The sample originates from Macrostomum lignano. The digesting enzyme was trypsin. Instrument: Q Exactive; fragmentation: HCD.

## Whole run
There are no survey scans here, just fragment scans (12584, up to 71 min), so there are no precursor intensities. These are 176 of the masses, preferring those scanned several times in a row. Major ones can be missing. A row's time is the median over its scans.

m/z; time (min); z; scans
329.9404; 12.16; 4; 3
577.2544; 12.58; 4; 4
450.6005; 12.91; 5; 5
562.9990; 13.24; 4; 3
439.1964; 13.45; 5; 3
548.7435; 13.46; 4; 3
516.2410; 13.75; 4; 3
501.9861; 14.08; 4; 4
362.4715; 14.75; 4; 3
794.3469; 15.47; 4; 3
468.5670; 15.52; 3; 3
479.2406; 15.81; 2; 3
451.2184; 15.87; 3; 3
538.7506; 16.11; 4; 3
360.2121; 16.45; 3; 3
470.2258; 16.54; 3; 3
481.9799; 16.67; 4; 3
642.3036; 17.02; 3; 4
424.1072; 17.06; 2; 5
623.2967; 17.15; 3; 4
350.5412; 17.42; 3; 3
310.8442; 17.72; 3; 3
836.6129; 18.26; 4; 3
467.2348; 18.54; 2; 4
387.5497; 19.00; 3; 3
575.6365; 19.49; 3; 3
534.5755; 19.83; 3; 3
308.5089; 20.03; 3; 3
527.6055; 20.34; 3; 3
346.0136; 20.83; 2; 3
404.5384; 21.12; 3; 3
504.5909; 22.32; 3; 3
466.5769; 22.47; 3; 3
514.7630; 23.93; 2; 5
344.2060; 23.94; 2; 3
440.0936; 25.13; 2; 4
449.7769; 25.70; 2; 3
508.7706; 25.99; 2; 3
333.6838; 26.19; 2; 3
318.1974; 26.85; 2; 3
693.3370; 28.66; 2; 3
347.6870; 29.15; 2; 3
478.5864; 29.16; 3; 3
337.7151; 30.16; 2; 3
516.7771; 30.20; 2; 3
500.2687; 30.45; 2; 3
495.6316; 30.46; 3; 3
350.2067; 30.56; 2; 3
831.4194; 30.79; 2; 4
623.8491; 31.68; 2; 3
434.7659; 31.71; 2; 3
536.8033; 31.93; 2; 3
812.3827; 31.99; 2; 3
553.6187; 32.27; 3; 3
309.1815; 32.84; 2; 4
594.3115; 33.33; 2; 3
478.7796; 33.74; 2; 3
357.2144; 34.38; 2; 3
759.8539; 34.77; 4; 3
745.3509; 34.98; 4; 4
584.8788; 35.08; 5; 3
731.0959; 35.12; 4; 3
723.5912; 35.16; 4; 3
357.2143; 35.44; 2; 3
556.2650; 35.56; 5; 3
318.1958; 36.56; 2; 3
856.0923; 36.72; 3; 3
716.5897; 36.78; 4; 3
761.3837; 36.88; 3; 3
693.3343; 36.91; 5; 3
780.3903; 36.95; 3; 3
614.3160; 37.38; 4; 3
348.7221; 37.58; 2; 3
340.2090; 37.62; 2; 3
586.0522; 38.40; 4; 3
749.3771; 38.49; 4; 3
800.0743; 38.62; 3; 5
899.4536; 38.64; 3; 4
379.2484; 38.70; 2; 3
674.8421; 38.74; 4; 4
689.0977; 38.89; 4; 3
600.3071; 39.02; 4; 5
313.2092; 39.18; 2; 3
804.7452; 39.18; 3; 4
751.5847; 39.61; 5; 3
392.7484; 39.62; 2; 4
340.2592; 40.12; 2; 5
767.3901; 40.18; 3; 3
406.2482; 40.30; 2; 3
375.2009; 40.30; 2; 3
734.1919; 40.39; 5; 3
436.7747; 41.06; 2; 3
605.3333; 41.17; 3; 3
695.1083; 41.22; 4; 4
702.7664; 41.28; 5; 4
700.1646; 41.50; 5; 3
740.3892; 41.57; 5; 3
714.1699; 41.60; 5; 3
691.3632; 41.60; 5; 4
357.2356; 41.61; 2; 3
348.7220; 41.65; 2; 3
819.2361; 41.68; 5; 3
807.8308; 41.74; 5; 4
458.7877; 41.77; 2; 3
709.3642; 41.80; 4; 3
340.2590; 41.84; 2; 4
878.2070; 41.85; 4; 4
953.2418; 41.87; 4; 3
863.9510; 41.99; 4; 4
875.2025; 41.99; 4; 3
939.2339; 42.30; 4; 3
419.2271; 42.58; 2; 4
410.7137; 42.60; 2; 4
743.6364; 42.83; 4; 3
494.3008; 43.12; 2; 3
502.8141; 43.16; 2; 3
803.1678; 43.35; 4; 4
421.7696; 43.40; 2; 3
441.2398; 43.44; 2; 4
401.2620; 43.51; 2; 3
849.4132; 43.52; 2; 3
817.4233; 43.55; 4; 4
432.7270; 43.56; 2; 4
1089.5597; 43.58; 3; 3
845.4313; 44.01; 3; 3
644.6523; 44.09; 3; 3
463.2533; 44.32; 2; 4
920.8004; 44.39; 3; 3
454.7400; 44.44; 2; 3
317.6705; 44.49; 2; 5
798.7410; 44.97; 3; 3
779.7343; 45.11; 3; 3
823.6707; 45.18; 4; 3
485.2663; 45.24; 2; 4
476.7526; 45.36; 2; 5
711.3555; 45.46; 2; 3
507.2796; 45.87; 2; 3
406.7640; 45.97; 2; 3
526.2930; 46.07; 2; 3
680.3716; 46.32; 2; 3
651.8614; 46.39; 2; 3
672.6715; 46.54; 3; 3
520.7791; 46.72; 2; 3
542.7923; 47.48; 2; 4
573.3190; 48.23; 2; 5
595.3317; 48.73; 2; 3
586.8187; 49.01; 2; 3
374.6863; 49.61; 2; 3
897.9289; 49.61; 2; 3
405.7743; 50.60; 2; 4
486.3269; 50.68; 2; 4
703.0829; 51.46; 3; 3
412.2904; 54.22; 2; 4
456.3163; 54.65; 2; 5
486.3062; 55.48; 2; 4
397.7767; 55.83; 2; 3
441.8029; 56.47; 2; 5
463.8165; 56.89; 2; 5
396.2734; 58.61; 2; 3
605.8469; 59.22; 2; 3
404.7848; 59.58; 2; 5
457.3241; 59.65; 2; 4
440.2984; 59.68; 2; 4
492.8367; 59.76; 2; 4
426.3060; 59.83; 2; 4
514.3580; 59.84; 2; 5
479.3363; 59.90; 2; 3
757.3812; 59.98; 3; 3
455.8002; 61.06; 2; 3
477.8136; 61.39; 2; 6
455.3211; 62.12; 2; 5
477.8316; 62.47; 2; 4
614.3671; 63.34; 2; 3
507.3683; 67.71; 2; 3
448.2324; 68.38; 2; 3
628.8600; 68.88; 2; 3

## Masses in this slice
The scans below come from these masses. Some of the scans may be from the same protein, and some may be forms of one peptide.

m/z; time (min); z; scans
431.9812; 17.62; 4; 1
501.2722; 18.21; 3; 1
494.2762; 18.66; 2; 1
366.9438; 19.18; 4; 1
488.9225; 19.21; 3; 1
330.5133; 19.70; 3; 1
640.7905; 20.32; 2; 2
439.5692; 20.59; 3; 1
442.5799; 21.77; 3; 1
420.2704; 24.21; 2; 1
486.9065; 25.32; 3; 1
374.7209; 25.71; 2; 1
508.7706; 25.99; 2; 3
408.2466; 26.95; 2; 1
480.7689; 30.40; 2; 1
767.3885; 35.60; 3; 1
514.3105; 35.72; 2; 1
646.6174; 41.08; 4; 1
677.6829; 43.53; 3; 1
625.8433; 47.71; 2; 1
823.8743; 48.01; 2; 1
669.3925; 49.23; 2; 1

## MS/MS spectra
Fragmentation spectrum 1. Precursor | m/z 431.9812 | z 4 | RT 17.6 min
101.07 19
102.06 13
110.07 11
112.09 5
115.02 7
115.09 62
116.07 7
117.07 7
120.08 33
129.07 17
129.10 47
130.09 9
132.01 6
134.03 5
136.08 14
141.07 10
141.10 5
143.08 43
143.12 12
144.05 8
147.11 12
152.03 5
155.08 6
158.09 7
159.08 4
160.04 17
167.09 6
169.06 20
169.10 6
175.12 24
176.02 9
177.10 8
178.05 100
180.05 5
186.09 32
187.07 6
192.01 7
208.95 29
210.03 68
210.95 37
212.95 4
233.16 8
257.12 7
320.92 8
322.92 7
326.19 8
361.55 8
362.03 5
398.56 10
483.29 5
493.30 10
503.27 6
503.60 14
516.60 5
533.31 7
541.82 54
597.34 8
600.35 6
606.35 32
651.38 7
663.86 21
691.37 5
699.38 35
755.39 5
Explained peaks: y1 (175.12) | y5 (600.35) | y8^2 (493.30) | y9^2 (541.82) | y9^3 (361.55) | y10^2 (606.35) | y11^2 (663.86) | y12^2 (699.38) | b2 (143.08) | y1-NH3 (158.09) | y9-NH3^2 (533.31) | y10-H2O^2 (597.34) | a2 (115.09) | int. AGQ (257.12) | imm. Q (101.07) | imm. E (102.06) | imm. R-NH3 (112.09)
Top hit: AAGQADEPTKRPNTIR (prob. 99%)
From: 60S ribosomal protein L7a (BOX15_Mlig021648g1, A0A267FBS2)

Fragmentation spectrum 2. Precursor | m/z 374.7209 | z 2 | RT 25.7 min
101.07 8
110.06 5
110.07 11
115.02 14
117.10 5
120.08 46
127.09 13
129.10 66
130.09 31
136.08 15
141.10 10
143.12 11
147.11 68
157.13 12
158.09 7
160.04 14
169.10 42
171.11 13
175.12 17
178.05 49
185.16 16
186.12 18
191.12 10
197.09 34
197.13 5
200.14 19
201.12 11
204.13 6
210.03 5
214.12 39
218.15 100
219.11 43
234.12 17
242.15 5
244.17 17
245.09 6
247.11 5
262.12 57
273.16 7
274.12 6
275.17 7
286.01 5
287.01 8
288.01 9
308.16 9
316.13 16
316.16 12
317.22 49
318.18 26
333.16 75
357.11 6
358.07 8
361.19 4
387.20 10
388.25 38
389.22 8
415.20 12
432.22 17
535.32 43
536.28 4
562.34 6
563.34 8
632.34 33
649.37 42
Explained peaks: y1 (147.11) | y2 (218.15) | y3 (317.22) | y4 (388.25) | y5 (535.32) | y6 (649.37) | b2 (214.12) | b3 (361.19) | b4 (432.22) | y1-H2O (129.10) | y1-NH3 (130.09) | y2-H2O (200.14) | y2-NH3 (201.12) | y6-NH3 (632.34) | b2-NH3 (197.09) | b4-NH3 (415.20) | a2 (186.12) | int. AV-CO (143.12) | int. AV (171.11) | int. FA-CO (191.12) | int. FA (219.11) | int. NF-CO (234.12) | int. AVA (242.15) | int. NF (262.12) | int. FAV (318.18) | int. NFA (333.16) | int. FAVA (389.22) | imm. F (120.08)
Top hit: VNFAVAK (prob. 99%)
From: Profilin (BOX15_Mlig019672g1, A0A267EYG3)

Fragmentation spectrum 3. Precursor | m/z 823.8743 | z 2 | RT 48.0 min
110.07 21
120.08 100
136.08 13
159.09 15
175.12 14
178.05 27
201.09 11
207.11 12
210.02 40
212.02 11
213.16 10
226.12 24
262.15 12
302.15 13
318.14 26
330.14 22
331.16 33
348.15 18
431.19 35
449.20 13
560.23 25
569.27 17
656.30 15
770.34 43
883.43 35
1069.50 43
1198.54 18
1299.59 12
Explained peaks: y1 (175.12) | y2 (262.15) | y5 (569.27) | y6 (656.30) | y7 (770.34) | y8 (883.43) | y9 (1069.50) | y10 (1198.54) | y11 (1299.59) | b2 (201.09) | b3 (348.15) | b4 (449.20) | b3-H2O (330.14) | b4-H2O (431.19) | b5-H2O (560.23) | imm. F (120.08) | imm. Y (136.08) | imm. W (159.09)
Top hit: [Acetyl]-ASFTEWLNSGSYSR (prob. 99%)
From: 14-3-3 domain-containing protein (BOX15_Mlig006670g2, A0A267FLW5)

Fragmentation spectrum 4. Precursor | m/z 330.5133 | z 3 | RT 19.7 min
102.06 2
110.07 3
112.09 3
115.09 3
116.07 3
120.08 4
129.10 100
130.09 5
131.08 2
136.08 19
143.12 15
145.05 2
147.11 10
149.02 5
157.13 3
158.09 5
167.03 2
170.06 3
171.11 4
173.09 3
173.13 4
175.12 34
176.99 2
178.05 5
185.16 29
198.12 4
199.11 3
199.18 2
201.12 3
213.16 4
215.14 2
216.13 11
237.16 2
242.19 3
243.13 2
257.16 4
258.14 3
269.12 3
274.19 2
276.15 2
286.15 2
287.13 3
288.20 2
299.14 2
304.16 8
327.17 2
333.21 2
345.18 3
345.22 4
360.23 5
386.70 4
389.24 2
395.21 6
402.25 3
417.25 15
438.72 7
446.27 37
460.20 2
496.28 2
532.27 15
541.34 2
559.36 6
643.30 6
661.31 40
Explained peaks: y1 (175.12) | y2 (304.16) | y3 (417.25) | b1 (171.11) | b2 (258.14) | b3 (345.18) | b4 (460.20) | y1-NH3 (158.09) | y2-H2O (286.15) | y2-NH3 (287.13) | b3-H2O (327.17) | a1 (143.12) | imm. E (102.06) | imm. R-NH3 (112.09)
Top hit: [Carbamidomethyl]-LSSDLLER (prob. 60%); else something unlisted (prob. 40%)
From: Ion_trans domain-containing protein (A0A1I8IG77), if the peptide is right

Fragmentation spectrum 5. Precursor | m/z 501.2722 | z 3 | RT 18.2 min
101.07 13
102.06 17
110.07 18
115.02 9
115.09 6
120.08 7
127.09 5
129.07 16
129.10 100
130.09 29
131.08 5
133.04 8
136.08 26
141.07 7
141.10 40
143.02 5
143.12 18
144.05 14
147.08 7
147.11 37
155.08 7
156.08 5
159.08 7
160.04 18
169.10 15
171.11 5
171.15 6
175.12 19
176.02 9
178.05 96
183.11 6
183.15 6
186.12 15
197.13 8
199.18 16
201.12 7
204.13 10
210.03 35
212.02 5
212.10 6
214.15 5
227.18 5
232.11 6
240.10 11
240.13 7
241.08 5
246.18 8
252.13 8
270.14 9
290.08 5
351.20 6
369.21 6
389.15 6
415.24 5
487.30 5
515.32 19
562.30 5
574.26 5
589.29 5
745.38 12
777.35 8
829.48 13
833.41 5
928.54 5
Explained peaks: y1 (147.11) | y2 (246.18) | y5 (515.32) | y8 (829.48) | y8^2 (415.24) | y9 (928.54) | b1 (186.12) | b4 (574.26) | y1-H2O (129.10) | y1-NH3 (130.09) | y4-NH3^2 (201.12) | imm. E (102.06) | imm. C(cam) (133.04)
Top hit: [Carbamidomethyl]-KEC[Carbamidomethyl]VVGEKPATVK (prob. 55%); else K[Carbamidomethyl]EC[Carbamidomethyl]VVGEKPATVK (prob. 35%)
The site of the modification is ambiguous.
From: 40S ribosomal protein S15 (BOX15_Mlig001018g10, A0A267ENC9)

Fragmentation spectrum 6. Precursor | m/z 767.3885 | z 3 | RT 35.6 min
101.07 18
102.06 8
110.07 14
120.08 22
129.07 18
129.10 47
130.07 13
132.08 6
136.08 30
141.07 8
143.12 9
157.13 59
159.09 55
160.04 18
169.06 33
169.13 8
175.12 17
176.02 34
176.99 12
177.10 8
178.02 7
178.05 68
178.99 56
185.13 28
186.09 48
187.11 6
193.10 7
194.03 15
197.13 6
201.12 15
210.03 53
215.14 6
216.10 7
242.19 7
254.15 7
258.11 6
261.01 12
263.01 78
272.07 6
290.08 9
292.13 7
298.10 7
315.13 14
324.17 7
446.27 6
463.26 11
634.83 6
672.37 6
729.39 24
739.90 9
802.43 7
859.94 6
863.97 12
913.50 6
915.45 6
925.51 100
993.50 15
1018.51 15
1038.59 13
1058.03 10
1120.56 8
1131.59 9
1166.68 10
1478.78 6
Explained peaks: y1 (175.12) | y4 (446.27) | y6 (672.37) | y7 (729.39) | y9 (925.51) | y9^2 (463.26) | y10 (1038.59) | y11 (1166.68) | y17^2 (863.97) | y18^2 (913.50) | y20^2 (1058.03) | b2 (186.09) | b3 (315.13) | b2-NH3 (169.06) | b3-NH3 (298.10) | int. PVG (254.15) | imm. Q (101.07) | imm. E (102.06)
Top hit: GQEC[Carbamidomethyl]VDTGSSIKIPVGPETLGR (prob. 99%)
From: ATP synthase subunit beta (A0A1I8ILV0)

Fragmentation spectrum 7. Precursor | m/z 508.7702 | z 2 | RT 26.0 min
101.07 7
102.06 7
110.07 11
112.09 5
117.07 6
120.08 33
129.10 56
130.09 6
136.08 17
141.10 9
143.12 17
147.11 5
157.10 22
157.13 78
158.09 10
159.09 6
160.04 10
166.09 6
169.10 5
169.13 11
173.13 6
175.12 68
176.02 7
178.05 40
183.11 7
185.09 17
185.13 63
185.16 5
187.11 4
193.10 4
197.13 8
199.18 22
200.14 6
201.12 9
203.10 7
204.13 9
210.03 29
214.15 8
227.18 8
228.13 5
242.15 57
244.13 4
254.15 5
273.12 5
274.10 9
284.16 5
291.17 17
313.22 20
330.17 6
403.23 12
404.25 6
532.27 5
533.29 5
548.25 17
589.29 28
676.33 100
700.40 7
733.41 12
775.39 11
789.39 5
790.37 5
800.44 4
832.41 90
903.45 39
Explained peaks: y1 (175.12) | y3 (403.23) | y4 (532.27) | y5 (589.29) | y6 (676.33) | y7 (775.39) | y8 (832.41) | y9 (903.45) | b2 (185.13) | b3 (242.15) | y1-NH3 (158.09) | y2-NH3 (273.12) | a2 (157.13) | a3 (214.15) | int. GV-CO (129.10) | int. GV (157.10) | int. VS-H2O (169.10) | int. VS (187.11) | int. AGV (228.13) | int. GVS (244.13) | int. SGE (274.10) | imm. E (102.06) | imm. R-NH3 (112.09)
Top hit: LAGVSGEIDR (prob. 99%)
From: Tektin (BOX15_Mlig028559g3, A0A267DYJ2)

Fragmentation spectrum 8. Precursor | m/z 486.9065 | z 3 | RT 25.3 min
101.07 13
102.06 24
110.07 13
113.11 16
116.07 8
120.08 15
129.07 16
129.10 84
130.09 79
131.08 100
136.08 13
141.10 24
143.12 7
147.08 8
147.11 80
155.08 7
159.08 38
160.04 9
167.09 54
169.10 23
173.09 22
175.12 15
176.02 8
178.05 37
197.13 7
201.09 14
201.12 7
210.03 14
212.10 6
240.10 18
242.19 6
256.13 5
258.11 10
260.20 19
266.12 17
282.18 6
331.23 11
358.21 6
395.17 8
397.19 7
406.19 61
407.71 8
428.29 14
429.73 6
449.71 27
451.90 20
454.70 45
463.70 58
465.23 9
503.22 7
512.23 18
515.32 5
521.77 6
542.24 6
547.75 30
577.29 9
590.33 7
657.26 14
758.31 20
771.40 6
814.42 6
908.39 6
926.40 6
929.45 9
Explained peaks: y1 (147.11) | y2 (260.20) | y3 (331.23) | y5 (590.33) | y7 (814.42) | y7^2 (407.71) | y8 (929.45) | y8^2 (465.23) | y9^2 (521.77) | b2 (159.08) | y1-H2O (129.10) | y1-NH3 (130.09) | y2-H2O (242.19) | y10-NH3^2 (577.29) | b5-NH3 (512.23) | a2 (131.08) | imm. Q (101.07) | imm. E (102.06) | imm. H (110.07)
Top hit: SAEQLDSHC[Carbamidomethyl]VALK via the M+1 peak (prob. 99%)
From: Tektin (BOX15_Mlig028559g3, A0A267DYJ2)

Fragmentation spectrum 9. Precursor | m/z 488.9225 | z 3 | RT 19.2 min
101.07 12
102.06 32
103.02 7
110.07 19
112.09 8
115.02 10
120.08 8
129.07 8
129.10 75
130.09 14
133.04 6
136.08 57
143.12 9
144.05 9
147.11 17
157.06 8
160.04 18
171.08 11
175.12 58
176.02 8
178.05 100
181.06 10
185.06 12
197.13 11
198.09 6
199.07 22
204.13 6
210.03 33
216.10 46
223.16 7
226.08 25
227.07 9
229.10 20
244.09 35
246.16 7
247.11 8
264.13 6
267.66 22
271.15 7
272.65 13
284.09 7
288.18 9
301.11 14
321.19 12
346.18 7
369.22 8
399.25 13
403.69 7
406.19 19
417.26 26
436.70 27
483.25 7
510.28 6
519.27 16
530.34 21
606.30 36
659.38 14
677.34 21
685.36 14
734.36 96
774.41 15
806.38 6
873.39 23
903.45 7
Explained peaks: y1 (147.11) | y3 (417.26) | y4 (530.34) | y5 (659.38) | y1-H2O (129.10) | y1-NH3 (130.09) | y3-H2O (399.25) | y5-H2O^2 (321.19) | imm. Q (101.07) | imm. E (102.06) | imm. R-NH3 (112.09)
Top hit: MQERM[Oxidation]LEIRNK via the M+1 peak (prob. 25%); else something unlisted (prob. 75%)

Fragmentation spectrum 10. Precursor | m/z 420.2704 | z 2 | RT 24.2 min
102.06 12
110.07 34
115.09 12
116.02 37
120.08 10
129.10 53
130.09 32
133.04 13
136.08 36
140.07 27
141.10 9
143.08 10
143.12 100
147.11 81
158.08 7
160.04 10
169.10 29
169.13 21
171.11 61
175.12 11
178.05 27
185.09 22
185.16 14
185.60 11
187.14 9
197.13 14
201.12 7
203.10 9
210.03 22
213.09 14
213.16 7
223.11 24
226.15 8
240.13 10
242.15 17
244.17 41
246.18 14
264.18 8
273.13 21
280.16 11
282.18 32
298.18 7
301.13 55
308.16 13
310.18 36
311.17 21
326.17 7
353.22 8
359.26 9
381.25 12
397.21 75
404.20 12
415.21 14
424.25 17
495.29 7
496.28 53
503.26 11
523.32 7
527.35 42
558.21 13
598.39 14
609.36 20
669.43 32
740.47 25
Explained peaks: y1 (147.11) | y2 (246.18) | y3 (359.26) | y5 (527.35) | y5^2 (264.18) | y6 (598.39) | y7 (669.43) | y8 (740.47) | b2 (171.11) | b3 (242.15) | y1-H2O (129.10) | y1-NH3 (130.09) | a2 (143.12) | int. AAP (240.13) | int. PAI (282.18) | int. AAAP (311.17) | int. APAI (353.22) | int. PAIV (381.25)
Top hit: VAAAPAIVK (prob. 99%)
From: 60S ribosomal protein L7a (BOX15_Mlig021648g1, A0A267FBS2)

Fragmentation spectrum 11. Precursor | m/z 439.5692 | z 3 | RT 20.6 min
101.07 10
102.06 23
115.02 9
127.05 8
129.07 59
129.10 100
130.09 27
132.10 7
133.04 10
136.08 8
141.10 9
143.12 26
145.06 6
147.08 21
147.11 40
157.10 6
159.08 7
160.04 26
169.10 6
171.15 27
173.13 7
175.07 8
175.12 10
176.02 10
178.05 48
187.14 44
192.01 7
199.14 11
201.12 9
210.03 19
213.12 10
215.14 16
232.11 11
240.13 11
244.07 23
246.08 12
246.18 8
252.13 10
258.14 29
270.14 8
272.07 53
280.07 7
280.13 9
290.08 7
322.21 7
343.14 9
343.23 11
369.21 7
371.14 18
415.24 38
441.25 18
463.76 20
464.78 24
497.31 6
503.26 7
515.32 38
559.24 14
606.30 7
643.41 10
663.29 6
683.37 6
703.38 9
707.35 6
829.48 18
Explained peaks: y1 (147.11) | y2 (246.18) | y5 (515.32) | y6 (643.41) | y6^2 (322.21) | y8 (829.48) | y8^2 (415.24) | y9^2 (464.78) | b2 (290.08) | y1-H2O (129.10) | y1-NH3 (130.09) | y4-NH3^2 (201.12) | y5-H2O (497.31) | b2-H2O (272.07) | b3-H2O (371.14) | a1 (102.06) | int. PAT-H2O (252.13) | int. PAT (270.14) | int. PATV (369.21) | imm. C(cam) (133.04)
Top hit: EC[Carbamidomethyl]VVGEKPATVK (prob. 99%)
From: 40S ribosomal protein S15 (BOX15_Mlig001018g10, A0A267ENC9)

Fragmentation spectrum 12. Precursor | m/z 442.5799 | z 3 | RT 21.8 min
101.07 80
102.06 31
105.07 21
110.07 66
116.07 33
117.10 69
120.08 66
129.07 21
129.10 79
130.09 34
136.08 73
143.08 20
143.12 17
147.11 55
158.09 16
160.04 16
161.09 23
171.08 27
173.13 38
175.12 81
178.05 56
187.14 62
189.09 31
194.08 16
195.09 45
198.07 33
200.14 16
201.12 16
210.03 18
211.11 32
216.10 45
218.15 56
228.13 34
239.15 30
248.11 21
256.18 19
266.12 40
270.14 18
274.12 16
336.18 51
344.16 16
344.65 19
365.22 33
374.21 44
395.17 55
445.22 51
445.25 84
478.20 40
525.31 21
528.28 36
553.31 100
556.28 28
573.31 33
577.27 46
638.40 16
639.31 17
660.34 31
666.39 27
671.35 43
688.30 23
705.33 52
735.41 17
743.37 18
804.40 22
Explained peaks: y1 (175.12) | y3 (374.21) | y4 (445.25) | y5 (573.31) | y6 (660.34) | b2 (256.18) | b5 (553.31) | b6 (666.39) | y1-NH3 (158.09) | y5-NH3 (556.28) | b2-NH3 (239.15) | b2-NH3^2 (120.08) | b7-H2O (735.41) | a5 (525.31) | a6 (638.40) | imm. Q (101.07) | imm. E (102.06)
Top hit: VRPAELSQAAQR (prob. 99%)
From: Mitochondrial processing peptidase beta subunit (A0A1I8IEM8)

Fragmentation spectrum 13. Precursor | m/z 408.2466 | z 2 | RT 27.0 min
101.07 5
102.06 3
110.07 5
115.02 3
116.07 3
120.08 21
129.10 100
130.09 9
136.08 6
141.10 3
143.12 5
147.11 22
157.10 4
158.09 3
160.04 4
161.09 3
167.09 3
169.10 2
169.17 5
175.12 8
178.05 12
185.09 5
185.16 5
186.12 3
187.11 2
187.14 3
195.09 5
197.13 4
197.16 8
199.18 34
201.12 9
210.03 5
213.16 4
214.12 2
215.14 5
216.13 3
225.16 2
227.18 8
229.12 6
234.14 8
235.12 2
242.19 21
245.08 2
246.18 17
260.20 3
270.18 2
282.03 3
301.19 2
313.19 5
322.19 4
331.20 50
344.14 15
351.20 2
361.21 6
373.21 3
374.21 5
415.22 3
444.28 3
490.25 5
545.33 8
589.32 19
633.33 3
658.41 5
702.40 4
Explained peaks: y1 (147.11) | y2 (246.18) | y3 (361.21) | y4 (490.25) | y5 (589.32) | y6 (702.40) | b2 (227.18) | y1-H2O (129.10) | y1-NH3 (130.09) | a2 (199.18) | int. VED (344.14) | imm. E (102.06)
Top hit: LIVEDVK (prob. 95%); else LLVEDVK (prob. 5%)
These differ only by I and L, which have the same mass.
From: Vitellogenin domain-containing protein (BOX15_Mlig027085g4, A0A267G3Y0)

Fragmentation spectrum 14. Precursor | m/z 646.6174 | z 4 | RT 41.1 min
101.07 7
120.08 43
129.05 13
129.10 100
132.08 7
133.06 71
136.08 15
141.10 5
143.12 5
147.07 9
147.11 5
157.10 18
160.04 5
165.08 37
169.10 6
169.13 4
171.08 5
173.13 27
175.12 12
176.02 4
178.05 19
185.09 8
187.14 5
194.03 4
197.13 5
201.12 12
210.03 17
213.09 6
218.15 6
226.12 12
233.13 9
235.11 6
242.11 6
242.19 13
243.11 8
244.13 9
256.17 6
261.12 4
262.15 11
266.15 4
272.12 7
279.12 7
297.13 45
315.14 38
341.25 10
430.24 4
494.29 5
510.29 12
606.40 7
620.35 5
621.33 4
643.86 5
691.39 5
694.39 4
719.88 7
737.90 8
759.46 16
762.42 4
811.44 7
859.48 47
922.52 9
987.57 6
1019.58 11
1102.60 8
Explained peaks: y1 (175.12) | y5 (620.35) | y6 (691.39) | y7 (762.42) | y8 (859.48) | y8^2 (430.24) | y9 (987.57) | y9^2 (494.29) | y10 (1102.60) | y12^2 (643.86) | y13^2 (694.39) | y14^2 (737.90) | y15^2 (811.44) | b2 (242.19) | b3 (341.25) | b6 (606.40) | int. PPA (266.15) | int. PPAINQ (621.33) | imm. Q (101.07) | imm. F (120.08)
Top hit: LKVPPAINQFSTALDKPAAAQVFR via the M+1 peak (prob. 98%)
From: 60S ribosomal protein L7a (BOX15_Mlig021648g1, A0A267FBS2)

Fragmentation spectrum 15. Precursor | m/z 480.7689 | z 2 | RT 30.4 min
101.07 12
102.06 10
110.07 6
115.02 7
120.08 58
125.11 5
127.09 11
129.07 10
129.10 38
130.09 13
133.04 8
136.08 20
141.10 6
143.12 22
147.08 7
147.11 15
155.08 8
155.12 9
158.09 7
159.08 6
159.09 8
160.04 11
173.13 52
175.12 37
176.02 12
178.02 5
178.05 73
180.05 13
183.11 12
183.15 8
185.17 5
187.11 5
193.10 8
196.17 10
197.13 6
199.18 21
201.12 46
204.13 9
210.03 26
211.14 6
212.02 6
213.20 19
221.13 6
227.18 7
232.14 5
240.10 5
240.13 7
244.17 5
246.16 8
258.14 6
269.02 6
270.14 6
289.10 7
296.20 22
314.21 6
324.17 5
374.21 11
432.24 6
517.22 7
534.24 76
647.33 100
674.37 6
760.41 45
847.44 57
Explained peaks: y1 (175.12) | y2 (246.16) | y3 (374.21) | y4 (534.24) | y5 (647.33) | y5^2 (324.17) | y6 (760.41) | y7 (847.44) | b2 (201.12) | b3 (314.21) | y1-NH3 (158.09) | y4-NH3 (517.22) | b2-H2O (183.11) | b3-H2O (296.20) | a2 (173.13) | int. IL-CO (199.18) | int. IL (227.18) | int. C[Carbamidomethyl]Q (289.10) | imm. Q (101.07) | imm. C(cam) (133.04)
Top hit: LSILC[Carbamidomethyl]QAR (prob. 99%)
From: Uncharacterized protein (BOX15_Mlig022408g2, A0A267GLT0)

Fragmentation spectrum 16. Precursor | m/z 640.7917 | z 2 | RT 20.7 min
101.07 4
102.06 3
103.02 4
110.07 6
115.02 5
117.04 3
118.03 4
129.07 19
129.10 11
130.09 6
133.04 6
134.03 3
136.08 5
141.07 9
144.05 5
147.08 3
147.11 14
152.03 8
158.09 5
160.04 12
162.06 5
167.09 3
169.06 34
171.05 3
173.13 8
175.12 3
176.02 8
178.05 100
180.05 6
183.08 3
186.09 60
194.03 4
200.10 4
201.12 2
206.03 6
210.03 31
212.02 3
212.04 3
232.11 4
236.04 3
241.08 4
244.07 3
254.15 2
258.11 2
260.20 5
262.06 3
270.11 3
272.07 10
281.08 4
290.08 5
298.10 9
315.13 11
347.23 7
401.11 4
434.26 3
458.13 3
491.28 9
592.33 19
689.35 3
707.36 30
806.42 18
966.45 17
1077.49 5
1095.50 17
Relative to scan 6, the neutral mass is about 1019.57 Da lighter. Recurring here: scan 6's b2 and b3. Shifted by that mass: that scan's y11 to 147.11 (y1 here).
Explained peaks: y1 (147.11) | y2 (260.20) | y3 (347.23) | y4 (434.26) | y5 (491.28) | y6 (592.33) | y7 (707.36) | y8 (806.42) | y9 (966.45) | y10 (1095.50) | b2 (186.09) | b3 (315.13) | y1-H2O (129.10) | y1-NH3 (130.09) | y7-H2O (689.35) | y10-H2O (1077.49) | b2-NH3 (169.06) | b3-NH3 (298.10) | b4-NH3 (458.13) | a2 (158.09) | int. SI-CO (173.13) | int. SI (201.12) | int. QE (258.11) | int. EC[Carbamidomethyl]-H2O (272.07) | int. EC[Carbamidomethyl] (290.08) | imm. Q (101.07) | imm. E (102.06) | imm. C(cam) (133.04)
Top hit: GQEC[Carbamidomethyl]VDTGSSIK (prob. 99%)
From: ATP synthase subunit beta (A0A1I8ILV0)

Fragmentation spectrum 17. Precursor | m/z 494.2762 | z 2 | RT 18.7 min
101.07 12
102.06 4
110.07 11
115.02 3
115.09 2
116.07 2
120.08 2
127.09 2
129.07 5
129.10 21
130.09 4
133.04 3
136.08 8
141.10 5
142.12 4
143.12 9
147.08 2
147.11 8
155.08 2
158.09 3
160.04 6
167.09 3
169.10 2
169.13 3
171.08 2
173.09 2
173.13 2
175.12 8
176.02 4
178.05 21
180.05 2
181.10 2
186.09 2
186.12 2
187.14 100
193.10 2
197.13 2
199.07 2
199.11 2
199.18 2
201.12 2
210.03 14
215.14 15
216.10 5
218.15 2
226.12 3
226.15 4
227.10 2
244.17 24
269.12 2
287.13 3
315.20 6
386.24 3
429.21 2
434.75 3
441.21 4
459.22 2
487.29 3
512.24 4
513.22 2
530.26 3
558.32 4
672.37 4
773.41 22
Explained peaks: y1 (147.11) | y2 (244.17) | y3 (315.20) | y4 (386.24) | y5 (487.29) | y6 (558.32) | y7 (672.37) | y8 (773.41) | b2 (215.14) | y1-H2O (129.10) | y1-NH3 (130.09) | y2-H2O (226.15) | y9-H2O^2 (434.75) | b2-H2O (197.13) | a2 (187.14) | int. AP-CO (141.10) | int. AT-H2O (155.08) | int. NA-CO (158.09) | int. AP (169.10) | int. AT (173.09) | int. NA (186.09) | int. TN (216.10) | int. TNA-H2O (269.12) | int. TNA (287.13)
Top hit: TITNATAAPK (prob. 99%)
From: Uncharacterized protein (BOX15_Mlig006884g1, A0A267GQ02)

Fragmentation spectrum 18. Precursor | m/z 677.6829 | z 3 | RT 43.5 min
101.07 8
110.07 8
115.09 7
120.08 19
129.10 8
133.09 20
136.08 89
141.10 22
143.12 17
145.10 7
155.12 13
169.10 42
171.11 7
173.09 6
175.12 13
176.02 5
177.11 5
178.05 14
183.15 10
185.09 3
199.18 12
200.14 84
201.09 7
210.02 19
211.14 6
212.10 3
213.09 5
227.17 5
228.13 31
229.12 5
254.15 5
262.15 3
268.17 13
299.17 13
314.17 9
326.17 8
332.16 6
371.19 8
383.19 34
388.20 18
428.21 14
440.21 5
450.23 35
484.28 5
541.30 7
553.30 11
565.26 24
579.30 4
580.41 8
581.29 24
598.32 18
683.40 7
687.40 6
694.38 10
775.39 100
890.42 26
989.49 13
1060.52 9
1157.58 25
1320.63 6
Explained peaks: y1 (175.12) | y2 (262.15) | y4 (450.23) | y5 (565.26) | y7 (775.39) | y7^2 (388.20) | y8 (890.42) | y9 (989.49) | y10 (1060.52) | y11 (1157.58) | y11^2 (579.30) | y12 (1320.63) | b2 (228.13) | b3 (299.17) | b4 (428.21) | b5 (541.30) | b6 (598.32) | a2 (200.14) | int. PA-CO (141.10) | int. LG-CO (143.12) | int. PA (169.10) | int. LG (171.11) | int. AE-CO (173.09) | int. PL-CO (183.15) | int. DP-CO (185.09) | int. AE (201.09) | int. PL (211.14) | int. DP (213.09) | int. LD (229.12) | int. PAV (268.17) | int. IAE (314.17) | int. DPL (326.17) | int. YPA (332.16) | int. AELG (371.19) | int. PAVD (383.19) | imm. Y (136.08)
Top hit: [Carbamidomethyl]-GIAELGIYPAVDPLDSTSR (prob. 70%); else something unlisted (prob. 30%)
From: ATP synthase subunit beta (A0A1I8ILV0), if the peptide is right

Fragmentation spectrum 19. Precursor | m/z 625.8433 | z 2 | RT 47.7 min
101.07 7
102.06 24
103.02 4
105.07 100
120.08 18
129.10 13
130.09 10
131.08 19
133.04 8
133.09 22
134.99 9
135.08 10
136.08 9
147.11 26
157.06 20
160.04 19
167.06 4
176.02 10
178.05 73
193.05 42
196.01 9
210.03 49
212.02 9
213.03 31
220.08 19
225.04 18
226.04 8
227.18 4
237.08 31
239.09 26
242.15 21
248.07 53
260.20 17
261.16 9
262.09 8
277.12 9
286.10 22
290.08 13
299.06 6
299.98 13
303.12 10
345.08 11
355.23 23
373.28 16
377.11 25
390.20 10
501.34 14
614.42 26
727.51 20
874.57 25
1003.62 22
Explained peaks: y1 (147.11) | y2 (260.20) | y3 (373.28) | y4 (501.34) | y5 (614.42) | y6 (727.51) | y7 (874.57) | y8 (1003.62) | b2 (248.07) | b3 (377.11) | y1-H2O (129.10) | y1-NH3 (130.09) | a2 (220.08) | int. LLQ (355.23) | int. EFL (390.20) | imm. Q (101.07) | imm. E (102.06) | imm. F (120.08) | imm. C(cam) (133.04)
Top hit: SC[Carbamidomethyl]EFLLQLLK (prob. 99%)
From: Large ribosomal subunit protein uL22 (A0A1I8HH01)

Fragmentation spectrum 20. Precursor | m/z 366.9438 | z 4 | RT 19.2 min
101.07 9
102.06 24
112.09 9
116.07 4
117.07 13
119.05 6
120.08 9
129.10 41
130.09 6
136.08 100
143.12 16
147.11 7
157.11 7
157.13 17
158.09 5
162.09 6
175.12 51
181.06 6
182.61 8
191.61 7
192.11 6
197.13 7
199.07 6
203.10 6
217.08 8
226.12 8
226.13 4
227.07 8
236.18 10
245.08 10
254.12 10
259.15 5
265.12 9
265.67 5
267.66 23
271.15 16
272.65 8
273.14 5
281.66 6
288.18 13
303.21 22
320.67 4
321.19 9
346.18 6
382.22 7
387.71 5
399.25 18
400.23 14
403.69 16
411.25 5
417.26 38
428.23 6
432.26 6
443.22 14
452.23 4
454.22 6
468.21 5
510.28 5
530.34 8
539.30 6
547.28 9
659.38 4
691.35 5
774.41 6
Explained peaks: none
Top hit: no confident match

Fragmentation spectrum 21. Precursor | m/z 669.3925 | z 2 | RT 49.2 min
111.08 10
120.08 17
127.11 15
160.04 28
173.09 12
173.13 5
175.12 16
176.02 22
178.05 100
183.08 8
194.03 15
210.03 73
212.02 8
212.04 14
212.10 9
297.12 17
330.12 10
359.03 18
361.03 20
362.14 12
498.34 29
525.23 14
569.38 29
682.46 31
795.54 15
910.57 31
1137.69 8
Explained peaks: y1 (175.12) | y4 (498.34) | y5 (569.38) | y6 (682.46) | y7 (795.54) | y8 (910.57) | y11 (1137.69) | b2-H2O (183.08) | b4-H2O (297.12) | b6-H2O (525.23) | a2 (173.09)
Top hit: EAGGLDLLAPLLR (prob. 99%)
From: EDR1/CTR1/ARMC3-like peptidase-like domain-containing protein (BOX15_Mlig027559g3, A0A267DZF0)

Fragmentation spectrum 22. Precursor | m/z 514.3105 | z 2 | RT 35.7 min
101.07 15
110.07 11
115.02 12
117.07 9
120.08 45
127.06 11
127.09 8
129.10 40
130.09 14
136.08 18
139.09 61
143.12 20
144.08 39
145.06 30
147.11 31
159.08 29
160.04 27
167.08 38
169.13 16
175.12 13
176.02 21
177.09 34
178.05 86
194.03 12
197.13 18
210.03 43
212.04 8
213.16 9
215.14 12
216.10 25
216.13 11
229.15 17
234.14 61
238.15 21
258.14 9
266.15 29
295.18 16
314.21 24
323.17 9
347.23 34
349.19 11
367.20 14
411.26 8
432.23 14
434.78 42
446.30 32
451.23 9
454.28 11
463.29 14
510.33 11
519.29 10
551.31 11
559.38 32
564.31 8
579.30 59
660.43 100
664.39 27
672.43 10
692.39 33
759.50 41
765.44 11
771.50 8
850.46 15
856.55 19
Explained peaks: none
Top hit: none found

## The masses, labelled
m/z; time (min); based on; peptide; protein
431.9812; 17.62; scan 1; AAGQADEPTKRPNTIR; 60S ribosomal protein L7a (A0A267FBS2)
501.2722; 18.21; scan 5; [Carbamidomethyl]-KEC[Carbamidomethyl]VVGEKPATVK (site uncertain); 40S ribosomal protein S15 (A0A267ENC9)
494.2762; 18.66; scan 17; TITNATAAPK; Uncharacterized protein (A0A267GQ02)
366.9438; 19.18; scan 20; no label; -
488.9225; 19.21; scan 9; MQERM[Oxidation]LEIRNK via the M+1 peak (only a guess); -
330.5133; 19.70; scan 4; [Carbamidomethyl]-LSSDLLER (uncertain); Ion_trans domain-containing protein (A0A1I8IG77), if the peptide is right
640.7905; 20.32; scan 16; GQEC[Carbamidomethyl]VDTGSSIK; ATP synthase subunit beta (A0A1I8ILV0)
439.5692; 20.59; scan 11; EC[Carbamidomethyl]VVGEKPATVK; 40S ribosomal protein S15 (A0A267ENC9)
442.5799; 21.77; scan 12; VRPAELSQAAQR; Mitochondrial processing peptidase beta subunit (A0A1I8IEM8)
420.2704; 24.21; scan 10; VAAAPAIVK; 60S ribosomal protein L7a (A0A267FBS2)
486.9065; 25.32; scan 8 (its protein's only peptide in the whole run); SAEQLDSHC[Carbamidomethyl]VALK via the M+1 peak; Tektin (A0A267DYJ2) (rests on one peptide)
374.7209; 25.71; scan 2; VNFAVAK; Profilin (A0A267EYG3)
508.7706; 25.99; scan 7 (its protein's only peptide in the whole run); LAGVSGEIDR; Tektin (A0A267DYJ2) (rests on one peptide)
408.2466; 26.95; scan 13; LIVEDVK; Vitellogenin domain-containing protein (A0A267G3Y0)
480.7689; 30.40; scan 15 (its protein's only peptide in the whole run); LSILC[Carbamidomethyl]QAR; Uncharacterized protein (A0A267GLT0) (rests on one peptide)
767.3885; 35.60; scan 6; GQEC[Carbamidomethyl]VDTGSSIKIPVGPETLGR; ATP synthase subunit beta (A0A1I8ILV0)
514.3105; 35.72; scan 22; no label; -
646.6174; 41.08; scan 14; LKVPPAINQFSTALDKPAAAQVFR via the M+1 peak; 60S ribosomal protein L7a (A0A267FBS2)
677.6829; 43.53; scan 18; [Carbamidomethyl]-GIAELGIYPAVDPLDSTSR (uncertain); ATP synthase subunit beta (A0A1I8ILV0), if the peptide is right
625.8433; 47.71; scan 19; SC[Carbamidomethyl]EFLLQLLK; Large ribosomal subunit protein uL22 (A0A1I8HH01)
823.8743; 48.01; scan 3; [Acetyl]-ASFTEWLNSGSYSR; 14-3-3 domain-containing protein (A0A267FLW5)
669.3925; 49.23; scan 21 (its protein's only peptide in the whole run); EAGGLDLLAPLLR; EDR1/CTR1/ARMC3-like peptidase-like domain-containing protein (A0A267DZF0) (rests on one peptide)

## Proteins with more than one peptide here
- Scans 1, 10 and 14: 3 peptides of 60S ribosomal protein L7a (BOX15_Mlig021648g1, A0A267FBS2). These scans cover residues 16-24, 78-101 and 126-141 of its 270 residues.
- Scans 5 and 11: 2 peptides of 40S ribosomal protein S15 (BOX15_Mlig001018g10, A0A267ENC9). These scans cover residues 64-76 of its 144 residues.
- Scans 6 and 16: 2 peptides of ATP synthase subunit beta (A0A1I8ILV0). These scans cover residues 428-449 of its 834 residues. Scan 18 may belong here too.
- Scans 7 and 8: 2 peptides of Tektin (BOX15_Mlig028559g3, A0A267DYJ2). These scans cover residues 89-98 and 188-200 of its 410 residues.